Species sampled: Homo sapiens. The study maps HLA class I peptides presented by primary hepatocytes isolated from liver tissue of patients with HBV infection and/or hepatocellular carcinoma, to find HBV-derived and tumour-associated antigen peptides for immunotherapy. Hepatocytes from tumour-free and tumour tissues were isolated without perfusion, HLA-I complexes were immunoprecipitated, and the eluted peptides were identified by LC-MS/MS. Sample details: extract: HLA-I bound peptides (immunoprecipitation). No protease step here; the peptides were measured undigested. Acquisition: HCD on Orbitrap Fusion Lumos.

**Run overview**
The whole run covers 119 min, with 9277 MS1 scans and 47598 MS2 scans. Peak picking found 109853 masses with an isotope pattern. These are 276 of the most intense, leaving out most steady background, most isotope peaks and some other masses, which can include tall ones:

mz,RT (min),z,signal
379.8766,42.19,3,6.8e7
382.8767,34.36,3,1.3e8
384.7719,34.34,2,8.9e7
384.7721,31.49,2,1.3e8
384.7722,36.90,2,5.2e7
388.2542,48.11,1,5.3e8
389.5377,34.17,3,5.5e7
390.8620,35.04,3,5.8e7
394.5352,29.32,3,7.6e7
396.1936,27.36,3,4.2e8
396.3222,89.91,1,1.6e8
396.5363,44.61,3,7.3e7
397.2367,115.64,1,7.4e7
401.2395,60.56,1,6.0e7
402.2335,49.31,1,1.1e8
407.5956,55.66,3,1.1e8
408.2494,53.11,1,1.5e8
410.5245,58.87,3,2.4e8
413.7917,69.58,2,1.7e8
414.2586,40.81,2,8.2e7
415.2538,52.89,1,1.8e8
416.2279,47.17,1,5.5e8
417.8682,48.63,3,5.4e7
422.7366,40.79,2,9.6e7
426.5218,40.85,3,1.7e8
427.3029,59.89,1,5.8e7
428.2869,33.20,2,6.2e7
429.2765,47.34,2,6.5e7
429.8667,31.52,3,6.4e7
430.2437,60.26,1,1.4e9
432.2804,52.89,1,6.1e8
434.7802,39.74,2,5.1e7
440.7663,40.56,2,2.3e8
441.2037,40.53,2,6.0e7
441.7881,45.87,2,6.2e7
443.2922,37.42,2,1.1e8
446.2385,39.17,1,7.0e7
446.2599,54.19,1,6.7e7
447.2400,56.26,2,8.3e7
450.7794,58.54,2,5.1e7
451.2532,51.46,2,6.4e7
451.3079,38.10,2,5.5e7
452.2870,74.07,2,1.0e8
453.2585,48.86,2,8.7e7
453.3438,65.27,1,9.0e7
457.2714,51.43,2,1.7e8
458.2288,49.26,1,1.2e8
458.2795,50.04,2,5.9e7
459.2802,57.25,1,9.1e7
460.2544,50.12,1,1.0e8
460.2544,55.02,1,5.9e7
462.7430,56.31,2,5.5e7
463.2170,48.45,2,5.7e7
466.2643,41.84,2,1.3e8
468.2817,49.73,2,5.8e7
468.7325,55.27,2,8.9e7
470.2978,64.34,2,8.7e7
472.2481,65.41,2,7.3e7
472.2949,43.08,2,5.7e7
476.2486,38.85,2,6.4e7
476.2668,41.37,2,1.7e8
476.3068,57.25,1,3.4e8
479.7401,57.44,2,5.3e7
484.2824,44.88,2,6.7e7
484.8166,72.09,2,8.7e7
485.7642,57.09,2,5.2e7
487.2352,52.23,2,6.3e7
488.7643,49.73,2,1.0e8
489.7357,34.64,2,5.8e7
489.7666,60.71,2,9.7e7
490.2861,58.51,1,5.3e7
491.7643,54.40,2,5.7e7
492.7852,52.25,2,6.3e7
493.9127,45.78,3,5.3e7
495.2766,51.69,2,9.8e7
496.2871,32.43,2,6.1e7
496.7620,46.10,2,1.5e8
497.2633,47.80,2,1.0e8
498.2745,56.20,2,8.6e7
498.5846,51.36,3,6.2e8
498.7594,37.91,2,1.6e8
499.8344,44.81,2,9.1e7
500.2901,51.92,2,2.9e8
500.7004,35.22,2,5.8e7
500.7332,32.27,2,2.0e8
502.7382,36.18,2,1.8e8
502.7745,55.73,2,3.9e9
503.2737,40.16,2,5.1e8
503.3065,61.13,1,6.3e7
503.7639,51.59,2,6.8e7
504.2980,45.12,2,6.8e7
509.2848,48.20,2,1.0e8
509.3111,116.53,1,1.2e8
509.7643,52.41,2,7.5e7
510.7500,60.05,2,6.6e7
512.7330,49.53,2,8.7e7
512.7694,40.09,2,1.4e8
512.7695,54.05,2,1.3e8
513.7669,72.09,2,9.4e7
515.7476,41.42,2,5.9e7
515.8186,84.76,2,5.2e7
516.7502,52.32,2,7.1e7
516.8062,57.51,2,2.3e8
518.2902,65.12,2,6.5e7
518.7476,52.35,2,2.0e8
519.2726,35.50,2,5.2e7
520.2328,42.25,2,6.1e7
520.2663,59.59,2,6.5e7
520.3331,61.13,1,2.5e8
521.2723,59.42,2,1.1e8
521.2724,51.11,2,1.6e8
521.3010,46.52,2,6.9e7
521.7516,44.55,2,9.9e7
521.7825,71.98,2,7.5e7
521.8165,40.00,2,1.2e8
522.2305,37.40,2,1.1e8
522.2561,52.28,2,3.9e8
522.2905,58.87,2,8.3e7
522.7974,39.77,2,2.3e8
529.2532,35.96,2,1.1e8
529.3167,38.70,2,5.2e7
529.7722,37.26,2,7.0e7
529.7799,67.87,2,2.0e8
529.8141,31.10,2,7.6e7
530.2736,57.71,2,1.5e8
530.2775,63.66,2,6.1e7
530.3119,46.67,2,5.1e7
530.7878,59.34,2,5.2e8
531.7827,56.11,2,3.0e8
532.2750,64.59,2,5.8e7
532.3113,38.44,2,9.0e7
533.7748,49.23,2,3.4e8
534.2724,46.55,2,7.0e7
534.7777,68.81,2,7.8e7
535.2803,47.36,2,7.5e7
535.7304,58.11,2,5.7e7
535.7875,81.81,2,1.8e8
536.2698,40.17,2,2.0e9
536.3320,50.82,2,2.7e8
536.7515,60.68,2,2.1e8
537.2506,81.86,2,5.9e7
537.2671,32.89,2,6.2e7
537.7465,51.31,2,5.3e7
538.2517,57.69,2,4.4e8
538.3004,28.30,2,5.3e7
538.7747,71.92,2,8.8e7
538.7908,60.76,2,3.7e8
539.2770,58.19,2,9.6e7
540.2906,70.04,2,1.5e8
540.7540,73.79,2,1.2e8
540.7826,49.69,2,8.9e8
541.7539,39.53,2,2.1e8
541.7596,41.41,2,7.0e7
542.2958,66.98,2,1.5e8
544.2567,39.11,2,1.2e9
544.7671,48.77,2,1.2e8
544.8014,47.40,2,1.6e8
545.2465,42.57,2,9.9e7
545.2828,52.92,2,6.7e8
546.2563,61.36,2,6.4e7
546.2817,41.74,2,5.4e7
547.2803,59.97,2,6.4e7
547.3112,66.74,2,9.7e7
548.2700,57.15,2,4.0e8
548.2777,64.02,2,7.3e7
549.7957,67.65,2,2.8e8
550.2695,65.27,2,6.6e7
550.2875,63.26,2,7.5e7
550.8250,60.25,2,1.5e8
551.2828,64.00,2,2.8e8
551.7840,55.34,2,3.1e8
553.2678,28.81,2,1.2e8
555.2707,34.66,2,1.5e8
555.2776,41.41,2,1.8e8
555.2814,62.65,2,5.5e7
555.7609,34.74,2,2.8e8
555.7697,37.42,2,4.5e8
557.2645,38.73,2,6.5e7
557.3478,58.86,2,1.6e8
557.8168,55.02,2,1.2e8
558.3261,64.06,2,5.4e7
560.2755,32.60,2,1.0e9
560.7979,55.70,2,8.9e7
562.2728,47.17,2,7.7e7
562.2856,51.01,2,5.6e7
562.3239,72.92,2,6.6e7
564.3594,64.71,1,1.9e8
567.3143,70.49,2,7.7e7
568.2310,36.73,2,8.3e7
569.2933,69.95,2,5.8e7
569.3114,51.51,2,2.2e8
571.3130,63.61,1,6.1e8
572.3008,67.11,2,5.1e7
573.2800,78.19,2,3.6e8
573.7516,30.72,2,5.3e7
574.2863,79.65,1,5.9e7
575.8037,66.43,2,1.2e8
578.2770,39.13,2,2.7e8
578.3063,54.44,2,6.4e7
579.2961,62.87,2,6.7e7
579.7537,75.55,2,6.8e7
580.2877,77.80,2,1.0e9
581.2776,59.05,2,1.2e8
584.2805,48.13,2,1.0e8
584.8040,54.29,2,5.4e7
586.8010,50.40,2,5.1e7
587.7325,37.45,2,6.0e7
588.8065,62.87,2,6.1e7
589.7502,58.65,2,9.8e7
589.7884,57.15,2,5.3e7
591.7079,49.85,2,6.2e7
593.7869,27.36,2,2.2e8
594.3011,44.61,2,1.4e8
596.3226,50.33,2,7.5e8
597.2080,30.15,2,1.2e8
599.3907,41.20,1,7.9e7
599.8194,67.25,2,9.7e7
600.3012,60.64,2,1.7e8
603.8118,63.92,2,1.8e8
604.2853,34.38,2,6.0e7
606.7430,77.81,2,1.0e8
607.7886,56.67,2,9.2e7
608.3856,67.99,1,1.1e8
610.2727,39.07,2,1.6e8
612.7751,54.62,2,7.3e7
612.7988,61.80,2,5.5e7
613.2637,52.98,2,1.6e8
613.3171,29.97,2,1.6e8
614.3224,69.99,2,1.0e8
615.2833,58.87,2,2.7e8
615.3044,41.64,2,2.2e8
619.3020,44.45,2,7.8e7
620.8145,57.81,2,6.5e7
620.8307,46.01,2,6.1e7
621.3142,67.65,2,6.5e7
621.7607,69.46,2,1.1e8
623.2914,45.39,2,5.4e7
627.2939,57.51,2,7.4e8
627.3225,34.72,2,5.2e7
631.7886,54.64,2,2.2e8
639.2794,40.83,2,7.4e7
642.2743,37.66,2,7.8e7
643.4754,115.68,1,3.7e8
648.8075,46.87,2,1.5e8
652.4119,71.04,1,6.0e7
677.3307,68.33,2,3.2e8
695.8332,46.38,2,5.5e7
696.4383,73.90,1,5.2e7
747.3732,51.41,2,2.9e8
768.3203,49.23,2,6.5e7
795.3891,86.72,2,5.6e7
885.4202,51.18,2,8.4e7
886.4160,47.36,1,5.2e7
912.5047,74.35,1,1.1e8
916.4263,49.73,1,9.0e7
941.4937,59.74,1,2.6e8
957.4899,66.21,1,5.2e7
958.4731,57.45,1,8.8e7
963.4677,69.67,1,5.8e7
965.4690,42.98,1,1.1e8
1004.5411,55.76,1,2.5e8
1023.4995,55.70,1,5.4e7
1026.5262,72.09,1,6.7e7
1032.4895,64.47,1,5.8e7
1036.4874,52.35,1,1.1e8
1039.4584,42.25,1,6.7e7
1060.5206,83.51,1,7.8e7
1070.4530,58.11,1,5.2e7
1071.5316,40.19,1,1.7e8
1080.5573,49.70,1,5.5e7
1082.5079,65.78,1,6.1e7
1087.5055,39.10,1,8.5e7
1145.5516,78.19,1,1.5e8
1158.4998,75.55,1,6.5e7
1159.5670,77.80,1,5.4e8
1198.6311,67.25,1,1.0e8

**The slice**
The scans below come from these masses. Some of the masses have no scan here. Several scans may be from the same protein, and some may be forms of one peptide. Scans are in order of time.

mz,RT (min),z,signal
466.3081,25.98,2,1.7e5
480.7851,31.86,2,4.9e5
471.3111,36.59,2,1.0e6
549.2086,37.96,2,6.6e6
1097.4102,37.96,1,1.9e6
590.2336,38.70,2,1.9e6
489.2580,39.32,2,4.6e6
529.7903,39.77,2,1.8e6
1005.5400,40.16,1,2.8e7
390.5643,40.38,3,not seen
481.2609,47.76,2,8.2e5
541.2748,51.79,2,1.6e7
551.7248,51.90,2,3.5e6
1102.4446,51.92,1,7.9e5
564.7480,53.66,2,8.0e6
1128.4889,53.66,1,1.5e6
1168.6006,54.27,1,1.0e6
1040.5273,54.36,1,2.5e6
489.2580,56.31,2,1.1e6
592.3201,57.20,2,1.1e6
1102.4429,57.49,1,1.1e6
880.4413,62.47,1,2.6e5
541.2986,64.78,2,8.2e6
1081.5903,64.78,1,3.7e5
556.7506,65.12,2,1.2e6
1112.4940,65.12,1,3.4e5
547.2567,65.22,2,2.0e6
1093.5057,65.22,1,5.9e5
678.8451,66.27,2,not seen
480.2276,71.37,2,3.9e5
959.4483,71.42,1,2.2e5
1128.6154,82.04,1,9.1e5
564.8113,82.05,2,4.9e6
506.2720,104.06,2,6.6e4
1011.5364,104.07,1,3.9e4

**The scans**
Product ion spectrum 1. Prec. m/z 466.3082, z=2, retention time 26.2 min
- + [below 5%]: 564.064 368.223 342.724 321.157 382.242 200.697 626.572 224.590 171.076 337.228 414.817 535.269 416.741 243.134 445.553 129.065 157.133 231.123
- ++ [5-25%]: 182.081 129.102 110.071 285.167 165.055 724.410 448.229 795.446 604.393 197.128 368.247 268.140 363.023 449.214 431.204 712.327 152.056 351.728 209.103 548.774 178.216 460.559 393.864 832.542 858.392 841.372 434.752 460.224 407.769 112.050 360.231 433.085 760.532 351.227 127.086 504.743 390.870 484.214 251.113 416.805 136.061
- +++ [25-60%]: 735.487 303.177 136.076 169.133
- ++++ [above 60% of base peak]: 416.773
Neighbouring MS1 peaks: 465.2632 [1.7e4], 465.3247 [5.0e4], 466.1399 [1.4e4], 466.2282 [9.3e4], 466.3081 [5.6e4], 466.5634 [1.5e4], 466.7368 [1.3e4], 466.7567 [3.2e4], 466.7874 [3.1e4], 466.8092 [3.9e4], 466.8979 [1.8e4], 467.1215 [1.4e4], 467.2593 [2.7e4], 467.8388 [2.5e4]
Best candidate: VPPKKHLL
Conf.: probable, 85%
Matched peaks: imm H (110.071), a2 (169.133), b2 (197.128), y6^2 (368.247), y3 (382.242), y7^2 (416.773), PKKHL internal (604.393), y6 (735.487), y7 (832.542)

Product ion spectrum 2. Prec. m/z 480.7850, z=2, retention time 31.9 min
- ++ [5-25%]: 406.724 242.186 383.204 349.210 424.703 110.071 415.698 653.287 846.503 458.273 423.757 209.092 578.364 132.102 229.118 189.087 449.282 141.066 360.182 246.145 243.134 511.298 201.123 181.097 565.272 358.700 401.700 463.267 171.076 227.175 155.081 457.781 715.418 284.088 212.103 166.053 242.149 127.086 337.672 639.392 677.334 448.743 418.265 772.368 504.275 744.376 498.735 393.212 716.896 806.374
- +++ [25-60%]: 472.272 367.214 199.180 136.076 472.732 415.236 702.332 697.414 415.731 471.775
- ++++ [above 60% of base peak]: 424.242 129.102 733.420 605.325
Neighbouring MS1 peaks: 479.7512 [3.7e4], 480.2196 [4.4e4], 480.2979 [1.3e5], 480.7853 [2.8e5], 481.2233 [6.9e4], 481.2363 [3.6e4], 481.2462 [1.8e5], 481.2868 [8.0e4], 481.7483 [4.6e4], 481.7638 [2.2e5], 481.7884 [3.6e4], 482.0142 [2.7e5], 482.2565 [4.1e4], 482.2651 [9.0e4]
Best candidate: [-17.0265]-QPLKKHNL
Conf.: secure, 99%
Matched peaks: imm H (110.071), y1 (132.102), a2 (181.097), b2 (209.092), y2-NH3 (229.118), y2 (246.145), b6-H2O^2 (349.210), y3 (383.204), b7-NH3^2 (406.724), b7^2 (415.236), precursor-H2O^2 (471.775), precursor-NH3^2 (472.272), y4 (511.298), b5 (578.364), y5 (639.392), b6-H2O (697.414), b6 (715.418)

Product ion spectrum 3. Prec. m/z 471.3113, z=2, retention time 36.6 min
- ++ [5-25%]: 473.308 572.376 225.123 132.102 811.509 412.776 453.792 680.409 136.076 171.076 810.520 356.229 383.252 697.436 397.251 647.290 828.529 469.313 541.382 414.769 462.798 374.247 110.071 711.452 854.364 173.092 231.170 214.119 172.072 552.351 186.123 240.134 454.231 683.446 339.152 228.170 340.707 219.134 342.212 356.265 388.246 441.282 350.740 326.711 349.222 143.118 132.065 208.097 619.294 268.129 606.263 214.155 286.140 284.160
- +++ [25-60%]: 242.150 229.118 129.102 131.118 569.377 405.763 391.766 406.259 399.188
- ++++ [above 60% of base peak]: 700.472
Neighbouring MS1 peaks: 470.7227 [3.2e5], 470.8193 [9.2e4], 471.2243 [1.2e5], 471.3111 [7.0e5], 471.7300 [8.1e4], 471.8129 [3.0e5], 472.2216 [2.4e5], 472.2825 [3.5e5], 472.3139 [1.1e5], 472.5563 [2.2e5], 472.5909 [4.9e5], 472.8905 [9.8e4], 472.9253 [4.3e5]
Best candidate: LQKVKNVL
Conf.: secure, 99%
Matched peaks: y1 (132.102), NV-CO internal (186.123), NV internal (214.119), a2 (214.155), b2-NH3 (225.123), KV internal (228.170), y2 (231.170), b2 (242.150), VKN internal (342.212), y6^2 (350.740), b6^2 (356.229), KVK internal (356.265), b7-NH3^2 (397.251), b7^2 (405.763), y7-NH3^2 (406.259), y7^2 (414.769), VKNV internal (441.282), precursor-NH3^2 (462.798), b4 (469.313), y4 (473.308), y5 (572.376), y6-NH3 (683.446), y6 (700.472), b6 (711.452), b7 (810.520), y7-NH3 (811.509), y7 (828.529)

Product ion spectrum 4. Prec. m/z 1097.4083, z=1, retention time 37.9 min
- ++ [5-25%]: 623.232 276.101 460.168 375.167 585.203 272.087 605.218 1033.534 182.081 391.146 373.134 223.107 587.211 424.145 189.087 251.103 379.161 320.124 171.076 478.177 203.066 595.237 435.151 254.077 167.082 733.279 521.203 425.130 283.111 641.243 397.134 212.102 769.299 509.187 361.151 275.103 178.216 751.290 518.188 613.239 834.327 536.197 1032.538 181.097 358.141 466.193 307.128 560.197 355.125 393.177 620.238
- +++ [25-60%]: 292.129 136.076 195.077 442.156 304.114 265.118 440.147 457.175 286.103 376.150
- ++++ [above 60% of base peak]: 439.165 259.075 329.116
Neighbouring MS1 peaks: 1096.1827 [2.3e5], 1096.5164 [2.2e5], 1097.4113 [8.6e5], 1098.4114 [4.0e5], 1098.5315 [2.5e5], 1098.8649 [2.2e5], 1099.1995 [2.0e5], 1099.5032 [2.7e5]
Best candidate: STDSSYQM[+15.9949]Y
Conf.: secure, 99%
Matched peaks: imm Y (136.076), y1 (182.081), b2 (189.087), y2-CH4SO (265.118), b3 (304.114), y2 (329.116), SYQ-H2O internal (361.151), b4-H2O (373.134), SYQ internal (379.161), b4 (391.146), y3-CH4SO (393.177), y3-H2O (439.165), y3 (457.175), b5-H2O (460.168), SSYQ internal (466.193), b5 (478.177), y4 (620.238), b6-H2O (623.232), b6 (641.243), b7-H2O (751.290), b7 (769.299)

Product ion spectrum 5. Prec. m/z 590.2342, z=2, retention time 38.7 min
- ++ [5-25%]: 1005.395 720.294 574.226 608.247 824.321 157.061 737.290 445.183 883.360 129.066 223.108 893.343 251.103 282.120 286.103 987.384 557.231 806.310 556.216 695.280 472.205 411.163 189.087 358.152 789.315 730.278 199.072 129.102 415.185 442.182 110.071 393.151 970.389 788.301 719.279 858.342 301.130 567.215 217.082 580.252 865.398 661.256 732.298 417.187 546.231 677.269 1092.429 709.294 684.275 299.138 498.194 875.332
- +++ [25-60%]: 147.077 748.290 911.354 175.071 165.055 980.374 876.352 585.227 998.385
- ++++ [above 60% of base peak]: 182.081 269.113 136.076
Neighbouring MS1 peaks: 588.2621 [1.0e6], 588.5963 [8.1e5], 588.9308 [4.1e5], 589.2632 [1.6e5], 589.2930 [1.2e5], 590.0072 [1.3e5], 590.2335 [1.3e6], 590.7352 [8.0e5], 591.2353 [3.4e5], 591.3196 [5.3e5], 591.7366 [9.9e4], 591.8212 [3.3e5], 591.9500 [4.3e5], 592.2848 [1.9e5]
Best candidate: SSESGHYYSY
Conf.: secure, 99%
Matched peaks: imm H (110.071), imm Y (136.076), a2 (147.077), b2-H2O (157.061), b2 (175.071), y1 (182.081), SE-CO internal (189.087), SE-H2O internal (199.072), SE internal (217.082), y2-H2O (251.103), y2 (269.113), SGH internal (282.120), b3-H2O (286.103), HY internal (301.130), GHY internal (358.152), ESGH internal (411.163), SGHY internal (445.183), a6 (557.231), b6-H2O (567.215), b6 (585.227), a7 (720.294), b7-H2O (730.278), y5 (732.298), b7 (748.290), y6 (789.315), y7-H2O (858.342), y7 (876.352), a8 (883.360), b8-H2O (893.343), b8 (911.354), a9 (970.389), b9-H2O (980.374), y8-H2O (987.384), b9 (998.385), y8 (1005.395), y9 (1092.429)

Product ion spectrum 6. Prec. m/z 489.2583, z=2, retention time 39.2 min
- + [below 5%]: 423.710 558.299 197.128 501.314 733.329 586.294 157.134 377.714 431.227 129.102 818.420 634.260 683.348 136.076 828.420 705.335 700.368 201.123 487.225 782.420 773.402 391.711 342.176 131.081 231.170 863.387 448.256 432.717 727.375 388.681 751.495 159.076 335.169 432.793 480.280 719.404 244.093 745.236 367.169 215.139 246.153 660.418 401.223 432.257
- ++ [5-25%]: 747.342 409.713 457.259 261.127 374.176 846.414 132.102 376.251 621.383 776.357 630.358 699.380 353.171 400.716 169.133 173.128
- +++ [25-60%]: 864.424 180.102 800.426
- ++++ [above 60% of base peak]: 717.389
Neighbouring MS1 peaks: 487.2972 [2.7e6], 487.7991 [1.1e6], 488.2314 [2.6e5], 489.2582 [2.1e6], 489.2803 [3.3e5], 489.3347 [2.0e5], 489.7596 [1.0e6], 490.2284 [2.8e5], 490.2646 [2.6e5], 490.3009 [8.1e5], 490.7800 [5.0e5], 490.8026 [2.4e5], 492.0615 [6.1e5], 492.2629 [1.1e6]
Best candidate: IM[+15.9949]SERNVL
Conf.: secure, 99%
Matched peaks: y1 (132.102), b2-CH4SO (197.128), y2 (231.170), b2 (261.127), b6^2 (374.176), y7-CH4SO^2 (400.716), b7^2 (423.710), y7^2 (432.717), precursor-CH4SO^2 (457.259), SERN internal (487.225), y4 (501.314), y5 (630.358), b6-CH4SO (683.348), y6-H2O (699.380), y6-NH3 (700.368), y6 (717.389), b6 (747.342), b7-CH4SO (782.420), y7-CH4SO (800.426), a7 (818.420), b7 (846.414), y7 (864.424)

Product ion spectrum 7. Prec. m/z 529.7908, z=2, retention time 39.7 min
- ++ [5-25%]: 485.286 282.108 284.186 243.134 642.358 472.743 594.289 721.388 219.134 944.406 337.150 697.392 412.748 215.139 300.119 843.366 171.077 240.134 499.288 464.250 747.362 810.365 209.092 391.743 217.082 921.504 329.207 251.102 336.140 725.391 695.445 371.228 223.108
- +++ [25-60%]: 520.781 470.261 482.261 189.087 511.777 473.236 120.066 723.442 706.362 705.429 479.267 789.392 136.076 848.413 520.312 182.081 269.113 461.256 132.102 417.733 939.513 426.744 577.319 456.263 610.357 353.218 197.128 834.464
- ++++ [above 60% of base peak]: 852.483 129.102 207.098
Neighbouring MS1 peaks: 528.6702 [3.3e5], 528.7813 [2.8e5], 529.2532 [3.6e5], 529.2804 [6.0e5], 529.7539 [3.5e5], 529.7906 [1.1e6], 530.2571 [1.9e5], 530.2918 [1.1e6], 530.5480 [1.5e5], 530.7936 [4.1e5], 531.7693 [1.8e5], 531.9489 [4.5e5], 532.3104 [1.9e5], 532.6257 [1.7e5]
Best candidate: [-17.0265]-QLKEKIEST
Conf.: secure, 99%
Matched peaks: y1 (120.066), y2-H2O (189.087), a2 (197.128), y2 (207.098), IE-CO internal (215.139), ES internal (217.082), IE internal (243.134), y3 (336.140), b3 (353.218), LKE internal (371.228), y7^2 (417.733), b7^2 (426.744), b8-H2O^2 (461.256), b4-H2O (464.250), b8^2 (470.261), b4 (482.261), precursor-H2O^2 (520.781), y5 (577.319), b5 (610.357), a6 (695.445), b6-H2O (705.429), y6 (706.362), b6 (723.442), y7 (834.464), b7 (852.483), b8-H2O (921.504), b8 (939.513)

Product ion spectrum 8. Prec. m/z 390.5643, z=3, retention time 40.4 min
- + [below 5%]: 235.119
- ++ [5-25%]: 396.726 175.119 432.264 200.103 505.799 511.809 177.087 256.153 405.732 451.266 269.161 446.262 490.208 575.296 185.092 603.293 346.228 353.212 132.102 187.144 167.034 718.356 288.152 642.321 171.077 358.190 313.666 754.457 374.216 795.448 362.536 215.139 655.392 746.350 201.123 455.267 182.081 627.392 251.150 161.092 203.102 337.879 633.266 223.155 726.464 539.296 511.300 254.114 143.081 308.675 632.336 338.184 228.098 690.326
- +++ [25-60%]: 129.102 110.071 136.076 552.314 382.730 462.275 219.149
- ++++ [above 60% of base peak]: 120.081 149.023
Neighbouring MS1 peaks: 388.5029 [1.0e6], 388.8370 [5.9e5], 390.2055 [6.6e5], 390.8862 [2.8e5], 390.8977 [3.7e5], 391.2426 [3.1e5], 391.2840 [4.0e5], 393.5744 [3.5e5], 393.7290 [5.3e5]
Best candidate: FVKERQLHL
Conf.: secure, 99%
Matched peaks: imm H (110.071), imm F (120.081), y1 (132.102), a2 (219.149), y2-H2O (251.150), y2 (269.161), b7^2 (451.266), y7^2 (462.275), y8^2 (511.809), y6 (795.448)

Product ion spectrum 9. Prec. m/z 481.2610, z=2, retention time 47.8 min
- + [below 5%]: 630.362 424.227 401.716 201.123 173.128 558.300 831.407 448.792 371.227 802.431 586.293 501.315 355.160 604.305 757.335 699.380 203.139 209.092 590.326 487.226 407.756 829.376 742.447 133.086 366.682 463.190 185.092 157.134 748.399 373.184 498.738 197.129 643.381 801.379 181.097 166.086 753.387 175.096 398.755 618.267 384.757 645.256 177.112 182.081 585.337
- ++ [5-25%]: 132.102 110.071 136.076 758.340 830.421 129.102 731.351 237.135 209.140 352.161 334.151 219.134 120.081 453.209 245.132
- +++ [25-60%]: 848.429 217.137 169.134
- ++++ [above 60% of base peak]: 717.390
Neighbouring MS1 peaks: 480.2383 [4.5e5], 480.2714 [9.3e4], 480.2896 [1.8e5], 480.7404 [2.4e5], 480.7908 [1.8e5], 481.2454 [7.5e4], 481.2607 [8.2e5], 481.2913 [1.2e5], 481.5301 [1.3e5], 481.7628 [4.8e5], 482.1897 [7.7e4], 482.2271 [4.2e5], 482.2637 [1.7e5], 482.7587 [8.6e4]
Relative to scan 6, the neutral mass is about 15.99 Da lighter. Recurring here: scan 6's y1, y4, y5 and y6. Shifted by that mass: that scan's b2 to 245.132, b6 to 731.351, b7 to 830.421, y7 to 848.429.
Best candidate: IMSERNVL
Conf.: secure, 99%
Matched peaks: y1 (132.102), a2 (217.137), b2 (245.132), SER internal (373.184), SERN internal (487.226), y4 (501.315), y5 (630.362), y6-H2O (699.380), y6 (717.390), b6 (731.351), b7 (830.421), y7-NH3 (831.407), y7 (848.429)

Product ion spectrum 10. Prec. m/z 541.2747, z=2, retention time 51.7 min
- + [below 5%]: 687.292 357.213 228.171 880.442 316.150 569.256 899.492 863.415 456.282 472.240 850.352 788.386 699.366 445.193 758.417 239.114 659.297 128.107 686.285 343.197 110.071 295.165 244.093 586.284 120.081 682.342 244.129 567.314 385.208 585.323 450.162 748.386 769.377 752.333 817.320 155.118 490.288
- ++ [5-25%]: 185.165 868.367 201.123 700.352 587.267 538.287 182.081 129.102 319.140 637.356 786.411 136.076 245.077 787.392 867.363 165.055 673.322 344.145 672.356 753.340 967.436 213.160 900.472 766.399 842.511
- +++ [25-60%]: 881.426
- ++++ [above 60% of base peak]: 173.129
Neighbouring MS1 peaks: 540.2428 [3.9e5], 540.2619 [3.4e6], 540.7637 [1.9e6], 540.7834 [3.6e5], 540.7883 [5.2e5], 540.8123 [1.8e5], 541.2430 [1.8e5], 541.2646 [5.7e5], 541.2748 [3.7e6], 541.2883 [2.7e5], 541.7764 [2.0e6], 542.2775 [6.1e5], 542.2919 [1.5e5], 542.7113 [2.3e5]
Best candidate: TVDVEDKIY
Conf.: favoured, 70%
Matched peaks: imm Y (136.076), a2 (173.129), y1 (182.081), b2 (201.123), DK internal (244.129), ED internal (245.077), y2 (295.165), b3 (316.150), DVE internal (344.145), DKI internal (357.213), VEDK internal (472.240), y4 (538.287), y6-H2O (748.386), y6 (766.399), b7-H2O (769.377), y7-H2O (863.415), y7 (881.426), b8 (900.472)

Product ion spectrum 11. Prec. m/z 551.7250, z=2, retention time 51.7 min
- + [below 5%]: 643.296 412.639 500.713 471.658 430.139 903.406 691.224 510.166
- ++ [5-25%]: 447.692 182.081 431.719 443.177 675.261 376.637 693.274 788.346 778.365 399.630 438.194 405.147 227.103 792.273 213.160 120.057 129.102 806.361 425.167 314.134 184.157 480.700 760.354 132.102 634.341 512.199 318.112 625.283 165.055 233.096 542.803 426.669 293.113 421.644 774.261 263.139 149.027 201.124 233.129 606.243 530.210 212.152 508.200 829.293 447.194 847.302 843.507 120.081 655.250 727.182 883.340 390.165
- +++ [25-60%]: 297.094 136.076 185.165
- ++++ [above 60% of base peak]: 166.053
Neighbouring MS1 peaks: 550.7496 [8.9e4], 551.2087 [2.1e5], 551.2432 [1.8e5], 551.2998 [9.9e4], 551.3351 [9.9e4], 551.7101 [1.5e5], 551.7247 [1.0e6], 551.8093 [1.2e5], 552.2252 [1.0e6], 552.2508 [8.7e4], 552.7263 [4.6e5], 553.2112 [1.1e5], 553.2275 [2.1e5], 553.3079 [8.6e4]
Best candidate: YPESESIMM[+15.9949]
Conf.: secure, 98%
Matched peaks: imm Y (136.076), y1 (166.053), y2-CH4SO (233.096), a2 (233.129), y2 (297.094), PES internal (314.134), b3 (390.165), PESE internal (443.177), PESES internal (530.210), b5 (606.243), PESESI internal (643.296), b6-H2O (675.261), b6 (693.274), a7 (778.365), b7-H2O (788.346), b7 (806.361)

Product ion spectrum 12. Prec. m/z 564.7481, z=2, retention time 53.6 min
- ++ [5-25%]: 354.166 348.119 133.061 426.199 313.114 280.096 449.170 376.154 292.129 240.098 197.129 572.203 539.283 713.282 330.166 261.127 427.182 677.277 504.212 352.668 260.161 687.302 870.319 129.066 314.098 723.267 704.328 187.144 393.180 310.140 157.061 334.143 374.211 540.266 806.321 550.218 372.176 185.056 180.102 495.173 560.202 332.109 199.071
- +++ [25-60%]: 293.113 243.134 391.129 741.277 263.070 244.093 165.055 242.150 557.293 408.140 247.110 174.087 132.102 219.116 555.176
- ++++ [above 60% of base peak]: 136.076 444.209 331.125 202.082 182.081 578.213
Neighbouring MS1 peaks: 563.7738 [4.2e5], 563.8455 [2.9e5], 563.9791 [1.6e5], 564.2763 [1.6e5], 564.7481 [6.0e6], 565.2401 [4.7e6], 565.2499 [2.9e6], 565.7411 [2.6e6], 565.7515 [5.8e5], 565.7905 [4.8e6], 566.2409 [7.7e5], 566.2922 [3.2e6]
Best candidate: NSELIM[+15.9949]DQY
Conf.: secure, 99%
Matched peaks: imm Y (136.076), a2 (174.087), y1 (182.081), b2-NH3 (185.056), b2 (202.082), EL internal (243.134), DQ internal (244.093), IM[+15.9949] internal (261.127), M[+15.9949]D internal (263.070), y2-H2O (292.129), y2-NH3 (293.113), y2 (310.140), b3-H2O (313.114), b3-NH3 (314.098), SEL internal (330.166), b3 (331.125), LIM[+15.9949] internal (374.211), IM[+15.9949]D internal (376.154), M[+15.9949]DQ internal (391.129), y3-NH3 (408.140), b4-H2O (426.199), b4-NH3 (427.182), b4 (444.209), IM[+15.9949]DQ internal (504.212), b5-H2O (539.283), b5-NH3 (540.266), y4-NH3 (555.176), b5 (557.293), y4 (572.203), b6-NH3 (687.302), b6 (704.328)

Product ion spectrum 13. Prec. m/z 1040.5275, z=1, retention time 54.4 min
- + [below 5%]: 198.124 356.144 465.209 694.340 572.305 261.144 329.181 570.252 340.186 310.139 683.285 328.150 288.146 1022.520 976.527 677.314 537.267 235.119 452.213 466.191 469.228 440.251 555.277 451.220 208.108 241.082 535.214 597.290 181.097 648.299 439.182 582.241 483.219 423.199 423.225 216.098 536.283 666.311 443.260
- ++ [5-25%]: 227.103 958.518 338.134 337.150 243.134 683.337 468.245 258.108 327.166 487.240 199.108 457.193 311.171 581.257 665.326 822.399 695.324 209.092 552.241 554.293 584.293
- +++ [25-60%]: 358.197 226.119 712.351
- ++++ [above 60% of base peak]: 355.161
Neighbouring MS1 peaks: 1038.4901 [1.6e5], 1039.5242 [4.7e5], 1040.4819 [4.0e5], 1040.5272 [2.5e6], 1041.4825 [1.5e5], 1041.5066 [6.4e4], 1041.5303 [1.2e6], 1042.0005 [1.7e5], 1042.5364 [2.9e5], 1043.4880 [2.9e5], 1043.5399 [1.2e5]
Best candidate: ISQPQEPEL
Conf.: probable, 95%
Matched peaks: y2-H2O (243.134), y2 (261.144), b3 (329.181), PQE-H2O internal (337.150), EPE-H2O internal (338.134), y3-H2O (340.186), PQE internal (355.161), EPE internal (356.144), y3 (358.197), PQEP internal (452.213), y4-H2O (469.228), QPQE internal (483.219), y4 (487.240), b5-H2O (536.283), b5-NH3 (537.267), b5 (554.293), PQEPE internal (581.257), y5-H2O (597.290), b6-H2O (665.326), b6-NH3 (666.311), b6 (683.337), y6-H2O (694.340), y6-NH3 (695.324), y6 (712.351), y7-H2O (822.399), precursor-H2O (1022.520)

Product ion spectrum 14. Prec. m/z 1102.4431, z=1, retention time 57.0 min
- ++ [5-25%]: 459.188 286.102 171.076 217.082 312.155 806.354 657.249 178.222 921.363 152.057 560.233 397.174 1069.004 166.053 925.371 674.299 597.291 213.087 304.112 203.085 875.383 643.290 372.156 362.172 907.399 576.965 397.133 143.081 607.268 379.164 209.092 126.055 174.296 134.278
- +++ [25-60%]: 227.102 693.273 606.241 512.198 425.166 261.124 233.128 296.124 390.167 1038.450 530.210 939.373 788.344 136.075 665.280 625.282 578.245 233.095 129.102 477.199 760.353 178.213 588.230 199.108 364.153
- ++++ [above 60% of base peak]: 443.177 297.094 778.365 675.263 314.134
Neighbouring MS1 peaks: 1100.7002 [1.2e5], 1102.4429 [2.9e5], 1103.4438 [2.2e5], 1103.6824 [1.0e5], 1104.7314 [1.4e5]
The same neutral mass as scan 11, at another charge, but 5 min later. Shared peaks include scan 11's b3, b5, b6, b7, y1 and y2.
Best candidate: YPESESIMM[+15.9949]
Conf.: uncertain, 50%
Next best: YPESESIM[+15.9949]M, uncertain, 50%
Matched peaks (top candidate): imm Y (136.075), y1 (166.053), y2-CH4SO (233.095), a2 (233.128), b2 (261.124), SES-H2O internal (286.102), PES-H2O internal (296.124), y2 (297.094), SES internal (304.112), PES internal (314.134), a3 (362.172), b3 (390.167), PESE internal (443.177), b4-H2O (459.188), b4 (477.199), PESES internal (530.210), a5 (578.245), b5-H2O (588.230), b5 (606.241), PESESI internal (643.290), a6 (665.280), b6-H2O (675.263), b6 (693.273), a7 (778.365), b7-H2O (788.344), b7 (806.354), y8-CH4SO (875.383), y8-H2O (921.363), y8 (939.373), precursor-CH4SO (1038.450)

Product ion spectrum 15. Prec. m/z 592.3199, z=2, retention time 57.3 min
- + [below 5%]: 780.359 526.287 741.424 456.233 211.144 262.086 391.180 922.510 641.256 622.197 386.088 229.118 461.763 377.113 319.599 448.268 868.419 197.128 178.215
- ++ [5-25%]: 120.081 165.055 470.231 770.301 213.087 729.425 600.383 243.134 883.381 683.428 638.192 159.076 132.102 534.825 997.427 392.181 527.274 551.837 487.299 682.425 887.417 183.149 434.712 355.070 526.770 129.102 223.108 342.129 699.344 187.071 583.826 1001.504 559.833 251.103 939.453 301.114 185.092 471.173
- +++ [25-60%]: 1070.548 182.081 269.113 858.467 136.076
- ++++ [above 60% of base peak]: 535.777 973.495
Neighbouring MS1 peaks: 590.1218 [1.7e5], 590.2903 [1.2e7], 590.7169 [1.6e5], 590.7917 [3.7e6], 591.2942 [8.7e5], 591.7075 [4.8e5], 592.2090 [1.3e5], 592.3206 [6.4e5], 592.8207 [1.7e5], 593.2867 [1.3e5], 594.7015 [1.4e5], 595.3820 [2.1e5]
Best candidate: IPDEELRQAL
Conf.: secure, 99%
Matched peaks: y1 (132.102), a2 (183.149), PD-CO internal (185.092), b2 (211.144), PD internal (213.087), EL internal (243.134), PDE internal (342.129), PDEE internal (471.173), y4 (487.299), b9^2 (526.770), b9^2+i (527.274), y9^2 (535.777), y5 (600.383), y6 (729.425), y7 (858.467), y8 (973.495), y9 (1070.548)

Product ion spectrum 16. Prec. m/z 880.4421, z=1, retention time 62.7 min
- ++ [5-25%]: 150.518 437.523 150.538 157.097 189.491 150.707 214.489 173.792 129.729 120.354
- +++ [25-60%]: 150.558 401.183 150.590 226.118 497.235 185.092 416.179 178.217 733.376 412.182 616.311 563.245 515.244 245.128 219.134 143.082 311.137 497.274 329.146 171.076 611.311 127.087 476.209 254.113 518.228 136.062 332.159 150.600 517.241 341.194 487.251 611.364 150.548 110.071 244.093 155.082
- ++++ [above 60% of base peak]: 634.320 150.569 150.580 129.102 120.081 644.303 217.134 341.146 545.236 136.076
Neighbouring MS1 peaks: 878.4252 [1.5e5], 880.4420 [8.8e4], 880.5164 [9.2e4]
Best candidate: FPSSGSVSL
Conf.: probable, 95%
Matched peaks: imm F (120.081), a2 (217.134), y2 (219.134), b2 (245.128), PSSG internal (329.146), b3 (332.159), b4-H2O (401.183), PSSGS internal (416.179), b5 (476.209), PSSGSV internal (515.244), b6-H2O (545.236), b6 (563.245), b7-H2O (644.303), y8 (733.376)

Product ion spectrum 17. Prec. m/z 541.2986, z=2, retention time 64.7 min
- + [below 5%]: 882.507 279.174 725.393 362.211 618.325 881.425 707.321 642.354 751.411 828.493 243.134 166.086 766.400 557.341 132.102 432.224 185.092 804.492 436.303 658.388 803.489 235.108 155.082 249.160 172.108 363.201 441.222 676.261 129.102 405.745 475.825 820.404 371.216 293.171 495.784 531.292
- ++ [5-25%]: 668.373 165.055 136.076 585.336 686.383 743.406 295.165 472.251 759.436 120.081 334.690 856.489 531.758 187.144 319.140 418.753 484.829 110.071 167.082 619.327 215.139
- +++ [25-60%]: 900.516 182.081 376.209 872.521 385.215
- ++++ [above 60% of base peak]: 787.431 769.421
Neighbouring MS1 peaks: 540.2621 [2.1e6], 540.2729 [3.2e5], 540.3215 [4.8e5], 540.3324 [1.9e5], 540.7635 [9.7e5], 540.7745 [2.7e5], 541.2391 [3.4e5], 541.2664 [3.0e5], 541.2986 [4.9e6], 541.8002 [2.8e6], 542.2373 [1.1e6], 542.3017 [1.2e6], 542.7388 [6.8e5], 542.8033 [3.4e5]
Best candidate: RLDSLTTLY
Conf.: secure, 99%
Matched peaks: imm Y (136.076), y1 (182.081), LT-CO internal (187.144), LT internal (215.139), b5^2 (293.171), y2 (295.165), b6-H2O^2 (334.690), b4 (472.251), a5 (557.341), b5 (585.336), a6 (658.388), b6-H2O (668.373), b6 (686.383), a7 (759.436), b7-H2O (769.421), b7 (787.431), a8 (872.521), b8-H2O (882.507), b8 (900.516)

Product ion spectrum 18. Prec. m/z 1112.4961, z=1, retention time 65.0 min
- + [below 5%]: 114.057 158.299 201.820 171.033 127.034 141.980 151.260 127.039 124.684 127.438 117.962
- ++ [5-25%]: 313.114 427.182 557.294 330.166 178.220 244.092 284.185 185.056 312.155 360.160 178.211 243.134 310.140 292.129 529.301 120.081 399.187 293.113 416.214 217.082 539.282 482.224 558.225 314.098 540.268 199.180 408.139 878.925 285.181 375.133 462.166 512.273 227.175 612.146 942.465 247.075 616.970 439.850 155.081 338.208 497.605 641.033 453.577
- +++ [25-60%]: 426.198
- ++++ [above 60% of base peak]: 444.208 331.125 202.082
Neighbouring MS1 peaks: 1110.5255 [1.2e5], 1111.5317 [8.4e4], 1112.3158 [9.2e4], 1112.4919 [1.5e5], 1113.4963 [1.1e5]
Against scan 12, this peptide measures about 15.99 Da lighter. Recurring here: scan 12's b2, b3, b4, b5 and y2.
Best candidate: NSELIMDQY
Conf.: secure, 99%
Matched peaks: LI-CO internal (199.180), b2 (202.082), SE internal (217.082), LI internal (227.175), EL internal (243.134), DQ internal (244.092), MD internal (247.075), y2-H2O (292.129), y2 (310.140), SEL-H2O internal (312.155), SEL internal (330.166), b3 (331.125), IMD internal (360.160), MDQ internal (375.133), a4 (416.214), b4-H2O (426.198), b4-NH3 (427.182), b4 (444.208), a5 (529.301), b5-H2O (539.282), b5-NH3 (540.268), b5 (557.294)

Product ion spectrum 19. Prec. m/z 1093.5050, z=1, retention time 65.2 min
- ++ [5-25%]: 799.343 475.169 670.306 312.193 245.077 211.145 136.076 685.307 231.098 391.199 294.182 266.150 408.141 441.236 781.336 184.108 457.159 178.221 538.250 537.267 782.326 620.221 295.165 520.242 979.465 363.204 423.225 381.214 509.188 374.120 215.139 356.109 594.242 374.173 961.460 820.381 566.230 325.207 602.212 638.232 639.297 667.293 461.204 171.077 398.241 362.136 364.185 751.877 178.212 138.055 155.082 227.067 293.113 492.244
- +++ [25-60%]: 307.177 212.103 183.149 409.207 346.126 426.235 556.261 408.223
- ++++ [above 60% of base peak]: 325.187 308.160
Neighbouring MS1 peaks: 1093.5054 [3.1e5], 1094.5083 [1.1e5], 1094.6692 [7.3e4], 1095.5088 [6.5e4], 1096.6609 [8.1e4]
Best candidate: NPITEDEYL
Conf.: secure, 99%
Matched peaks: imm Y (136.076), a2 (184.108), b2 (212.103), PIT-H2O internal (294.182), y2 (295.165), PIT internal (312.193), b3 (325.187), TED internal (346.126), EDE-H2O internal (356.109), EDE internal (374.120), a4 (398.241), DEY internal (408.141), b4-H2O (408.223), b4-NH3 (409.207), b4 (426.235), PITE internal (441.236), TEDE internal (475.169), b5-H2O (537.267), b5-NH3 (538.250), PITED internal (556.261), b6 (670.306), PITEDE internal (685.307), b7-H2O (781.336), b7-NH3 (782.326), b7 (799.343), y8-H2O (961.460), y8 (979.465)

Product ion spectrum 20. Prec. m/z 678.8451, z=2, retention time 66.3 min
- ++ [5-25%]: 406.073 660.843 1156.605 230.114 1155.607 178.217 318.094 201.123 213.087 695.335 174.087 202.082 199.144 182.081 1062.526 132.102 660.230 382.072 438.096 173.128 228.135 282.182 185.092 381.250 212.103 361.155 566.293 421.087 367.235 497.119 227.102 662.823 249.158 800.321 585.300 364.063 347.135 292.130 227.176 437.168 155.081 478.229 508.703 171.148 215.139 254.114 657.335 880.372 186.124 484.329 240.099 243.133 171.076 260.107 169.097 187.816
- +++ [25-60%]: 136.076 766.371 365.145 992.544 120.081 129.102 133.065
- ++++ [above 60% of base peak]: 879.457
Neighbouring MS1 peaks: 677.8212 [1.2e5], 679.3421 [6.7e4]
Best candidate: NSYLLAERDLY
Conf.: secure, 99%
Matched peaks: imm Y (136.076), a2 (174.087), y1 (182.081), b2 (202.082), LL internal (227.176), b3-H2O (347.135), b3 (365.145), b4 (478.229), y4 (566.293), y5 (695.335), y6 (766.371), y7 (879.457), y8 (992.544), b9 (1062.526), y9 (1155.607), y9+i (1156.605)

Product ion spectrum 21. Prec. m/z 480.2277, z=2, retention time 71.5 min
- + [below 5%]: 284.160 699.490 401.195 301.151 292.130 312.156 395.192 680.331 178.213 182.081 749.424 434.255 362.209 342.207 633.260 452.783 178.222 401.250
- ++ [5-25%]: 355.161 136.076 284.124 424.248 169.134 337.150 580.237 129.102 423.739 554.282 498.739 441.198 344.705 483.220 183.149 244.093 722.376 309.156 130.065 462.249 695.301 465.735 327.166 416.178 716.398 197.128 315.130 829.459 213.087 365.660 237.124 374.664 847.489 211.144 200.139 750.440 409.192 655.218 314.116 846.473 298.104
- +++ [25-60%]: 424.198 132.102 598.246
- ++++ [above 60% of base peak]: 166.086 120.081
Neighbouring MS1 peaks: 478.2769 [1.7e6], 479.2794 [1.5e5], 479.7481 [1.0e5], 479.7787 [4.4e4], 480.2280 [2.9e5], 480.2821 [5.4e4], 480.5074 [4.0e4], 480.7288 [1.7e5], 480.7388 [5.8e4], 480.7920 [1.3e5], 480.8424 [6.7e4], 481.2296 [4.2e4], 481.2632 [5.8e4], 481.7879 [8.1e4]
Best candidate: [-17.0265]-QATAQDPVF
Conf.: secure, 99%
Matched peaks: imm F (120.081), y1 (166.086), PV-CO internal (169.134), PV internal (197.128), DP internal (213.087), QD internal (244.093), b3 (284.124), TAQ internal (301.151), DPV internal (312.156), AQD internal (315.130), a4 (327.166), b4-H2O (337.150), b4 (355.161), y3 (362.209), TAQD internal (416.178), b5 (483.220), b6-H2O (580.237), b6 (598.246), b7 (695.301)

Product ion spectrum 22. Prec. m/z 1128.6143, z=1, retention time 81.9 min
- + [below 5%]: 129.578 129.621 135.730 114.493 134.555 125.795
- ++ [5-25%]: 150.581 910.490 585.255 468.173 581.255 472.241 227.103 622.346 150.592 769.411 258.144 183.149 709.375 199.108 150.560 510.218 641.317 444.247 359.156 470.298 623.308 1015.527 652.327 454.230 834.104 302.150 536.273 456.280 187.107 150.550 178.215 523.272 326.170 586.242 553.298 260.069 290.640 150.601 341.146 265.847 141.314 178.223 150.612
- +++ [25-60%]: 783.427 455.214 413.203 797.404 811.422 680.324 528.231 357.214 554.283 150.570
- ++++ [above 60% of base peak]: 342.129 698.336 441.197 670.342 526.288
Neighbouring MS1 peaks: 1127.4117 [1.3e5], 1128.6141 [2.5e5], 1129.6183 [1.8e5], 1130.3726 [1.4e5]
Best candidate: IPEDVSGLVSL
Conf.: secure, 99%
Matched peaks: a2 (183.149), SGL internal (258.144), PED internal (342.129), VSGL internal (357.214), DVSG internal (359.156), PEDV internal (441.197), b4 (455.214), y5-H2O (470.298), a5 (526.288), PEDVS internal (528.231), b5-H2O (536.273), b5 (554.283), PEDVSG internal (585.255), b6-H2O (623.308), b6 (641.317), a7 (670.342), b7-H2O (680.324), b7 (698.336), a8 (783.427), b8 (811.422), b9 (910.490), y10 (1015.527)

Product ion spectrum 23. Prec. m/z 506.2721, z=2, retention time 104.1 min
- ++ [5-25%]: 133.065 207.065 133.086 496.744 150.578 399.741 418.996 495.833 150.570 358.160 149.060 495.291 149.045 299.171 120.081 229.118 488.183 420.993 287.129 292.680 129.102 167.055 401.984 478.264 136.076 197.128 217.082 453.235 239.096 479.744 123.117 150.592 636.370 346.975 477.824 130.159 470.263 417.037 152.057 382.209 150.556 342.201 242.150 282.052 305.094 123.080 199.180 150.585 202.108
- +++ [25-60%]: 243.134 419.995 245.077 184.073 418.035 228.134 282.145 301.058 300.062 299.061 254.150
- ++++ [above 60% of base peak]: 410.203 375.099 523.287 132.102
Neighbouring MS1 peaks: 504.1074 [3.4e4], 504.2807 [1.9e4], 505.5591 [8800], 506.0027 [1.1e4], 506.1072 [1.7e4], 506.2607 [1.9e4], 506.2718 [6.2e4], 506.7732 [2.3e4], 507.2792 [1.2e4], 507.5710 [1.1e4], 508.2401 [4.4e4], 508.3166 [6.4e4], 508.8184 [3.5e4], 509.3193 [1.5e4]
Best candidate: [-17.0265]-QAVQILDEL
Conf.: secure, 99%
Matched peaks: y1 (132.102), y2-H2O (243.134), a3 (254.150), b3 (282.145), AVQ internal (299.171), ILD internal (342.201), y3-H2O (358.160), a4 (382.209), b4 (410.203), QILD internal (470.263), a5 (495.291), b5 (523.287), b6 (636.370)

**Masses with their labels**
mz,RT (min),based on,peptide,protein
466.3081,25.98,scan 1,VPPKKHLL,TRRAP
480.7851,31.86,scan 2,[-17.0265]-QPLKKHNL,AKAP11
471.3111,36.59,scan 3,LQKVKNVL,SH3TC1
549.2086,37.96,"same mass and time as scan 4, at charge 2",STDSSYQM[+15.9949]Y,USP38
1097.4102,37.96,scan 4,STDSSYQM[+15.9949]Y,USP38
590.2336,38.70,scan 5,SSESGHYYSY,USP38
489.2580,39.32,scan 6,IM[+15.9949]SERNVL,SGK1
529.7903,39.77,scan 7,[-17.0265]-QLKEKIEST,GBP4
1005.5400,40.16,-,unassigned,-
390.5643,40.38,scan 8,FVKERQLHL,TRRAP
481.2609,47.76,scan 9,IMSERNVL,SGK1
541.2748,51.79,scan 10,TVDVEDKIY (uncertain),-
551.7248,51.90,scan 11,YPESESIMM[+15.9949],GBP4
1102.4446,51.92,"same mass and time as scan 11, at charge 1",YPESESIMM[+15.9949],GBP4
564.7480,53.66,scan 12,NSELIM[+15.9949]DQY,AKAP11
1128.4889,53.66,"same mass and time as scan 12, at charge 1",NSELIM[+15.9949]DQY,AKAP11
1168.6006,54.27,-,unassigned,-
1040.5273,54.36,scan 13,ISQPQEPEL,SGK1
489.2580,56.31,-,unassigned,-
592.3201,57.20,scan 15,IPDEELRQAL,SH3GL1 (or a close relative)
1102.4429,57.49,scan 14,YPESESIMM[+15.9949] (site uncertain),GBP4
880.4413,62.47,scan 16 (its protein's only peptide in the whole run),FPSSGSVSL,POT1 (rests on one peptide)
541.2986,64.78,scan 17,RLDSLTTLY,SHOC2
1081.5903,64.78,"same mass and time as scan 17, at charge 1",RLDSLTTLY,SHOC2
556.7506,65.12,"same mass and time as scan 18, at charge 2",NSELIMDQY,AKAP11
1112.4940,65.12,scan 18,NSELIMDQY,AKAP11
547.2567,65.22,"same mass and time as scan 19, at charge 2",NPITEDEYL,GBP4
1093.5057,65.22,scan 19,NPITEDEYL,GBP4
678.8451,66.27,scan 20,NSYLLAERDLY,TGM2
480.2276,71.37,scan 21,[-17.0265]-QATAQDPVF,TRRAP
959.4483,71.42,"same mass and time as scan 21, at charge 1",[-17.0265]-QATAQDPVF,TRRAP
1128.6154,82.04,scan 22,IPEDVSGLVSL,SHOC2
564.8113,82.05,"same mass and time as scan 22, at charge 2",IPEDVSGLVSL,SHOC2
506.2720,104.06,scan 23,[-17.0265]-QAVQILDEL,SH3GL1
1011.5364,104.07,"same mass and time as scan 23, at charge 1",[-17.0265]-QAVQILDEL,SH3GL1

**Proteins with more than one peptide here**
- Scans 1, 8 and 21: 3 peptides of Transformation/transcription domain-associated protein (TRRAP, Q9Y4A5). These scans cover residues 1290-1297, 3167-3175 and 3405-3413 of its 3859 residues.
- Scans 2, 12 and 18: 2 peptides of A-kinase anchor protein 11 (AKAP11, Q9UKA4). These scans cover residues 1043-1050 and 1359-1367 of its 1901 residues.
- Scans 4 and 5: 2 peptides of Ubiquitin carboxyl-terminal hydrolase 38 (USP38, Q8NB14). These scans cover residues 852-861 and 867-875 of its 1042 residues.
- Scans 6, 9 and 13: 2 peptides of Serine/threonine-protein kinase Sgk1 (SGK1, O00141). These scans cover residues 60-68 and 143-150 of its 431 residues.
- Scans 7, 11, 14 and 19: 3 peptides of Guanylate-binding protein 4 (GBP4, Q96PP9). These scans cover residues 15-23, 207-215 and 592-600 of its 640 residues.
- Scans 15 and 23: 2 peptides of Endophilin-A2 (SH3GL1, Q99961). These scans cover residues 178-187 and 228-236 of its 368 residues. 1 of the peptides could also come from a close relative.
- Scans 17 and 22: 2 peptides of Leucine-rich repeat protein SHOC-2 (SHOC2, Q9UQ13). These scans cover residues 190-198 and 417-427 of its 582 residues.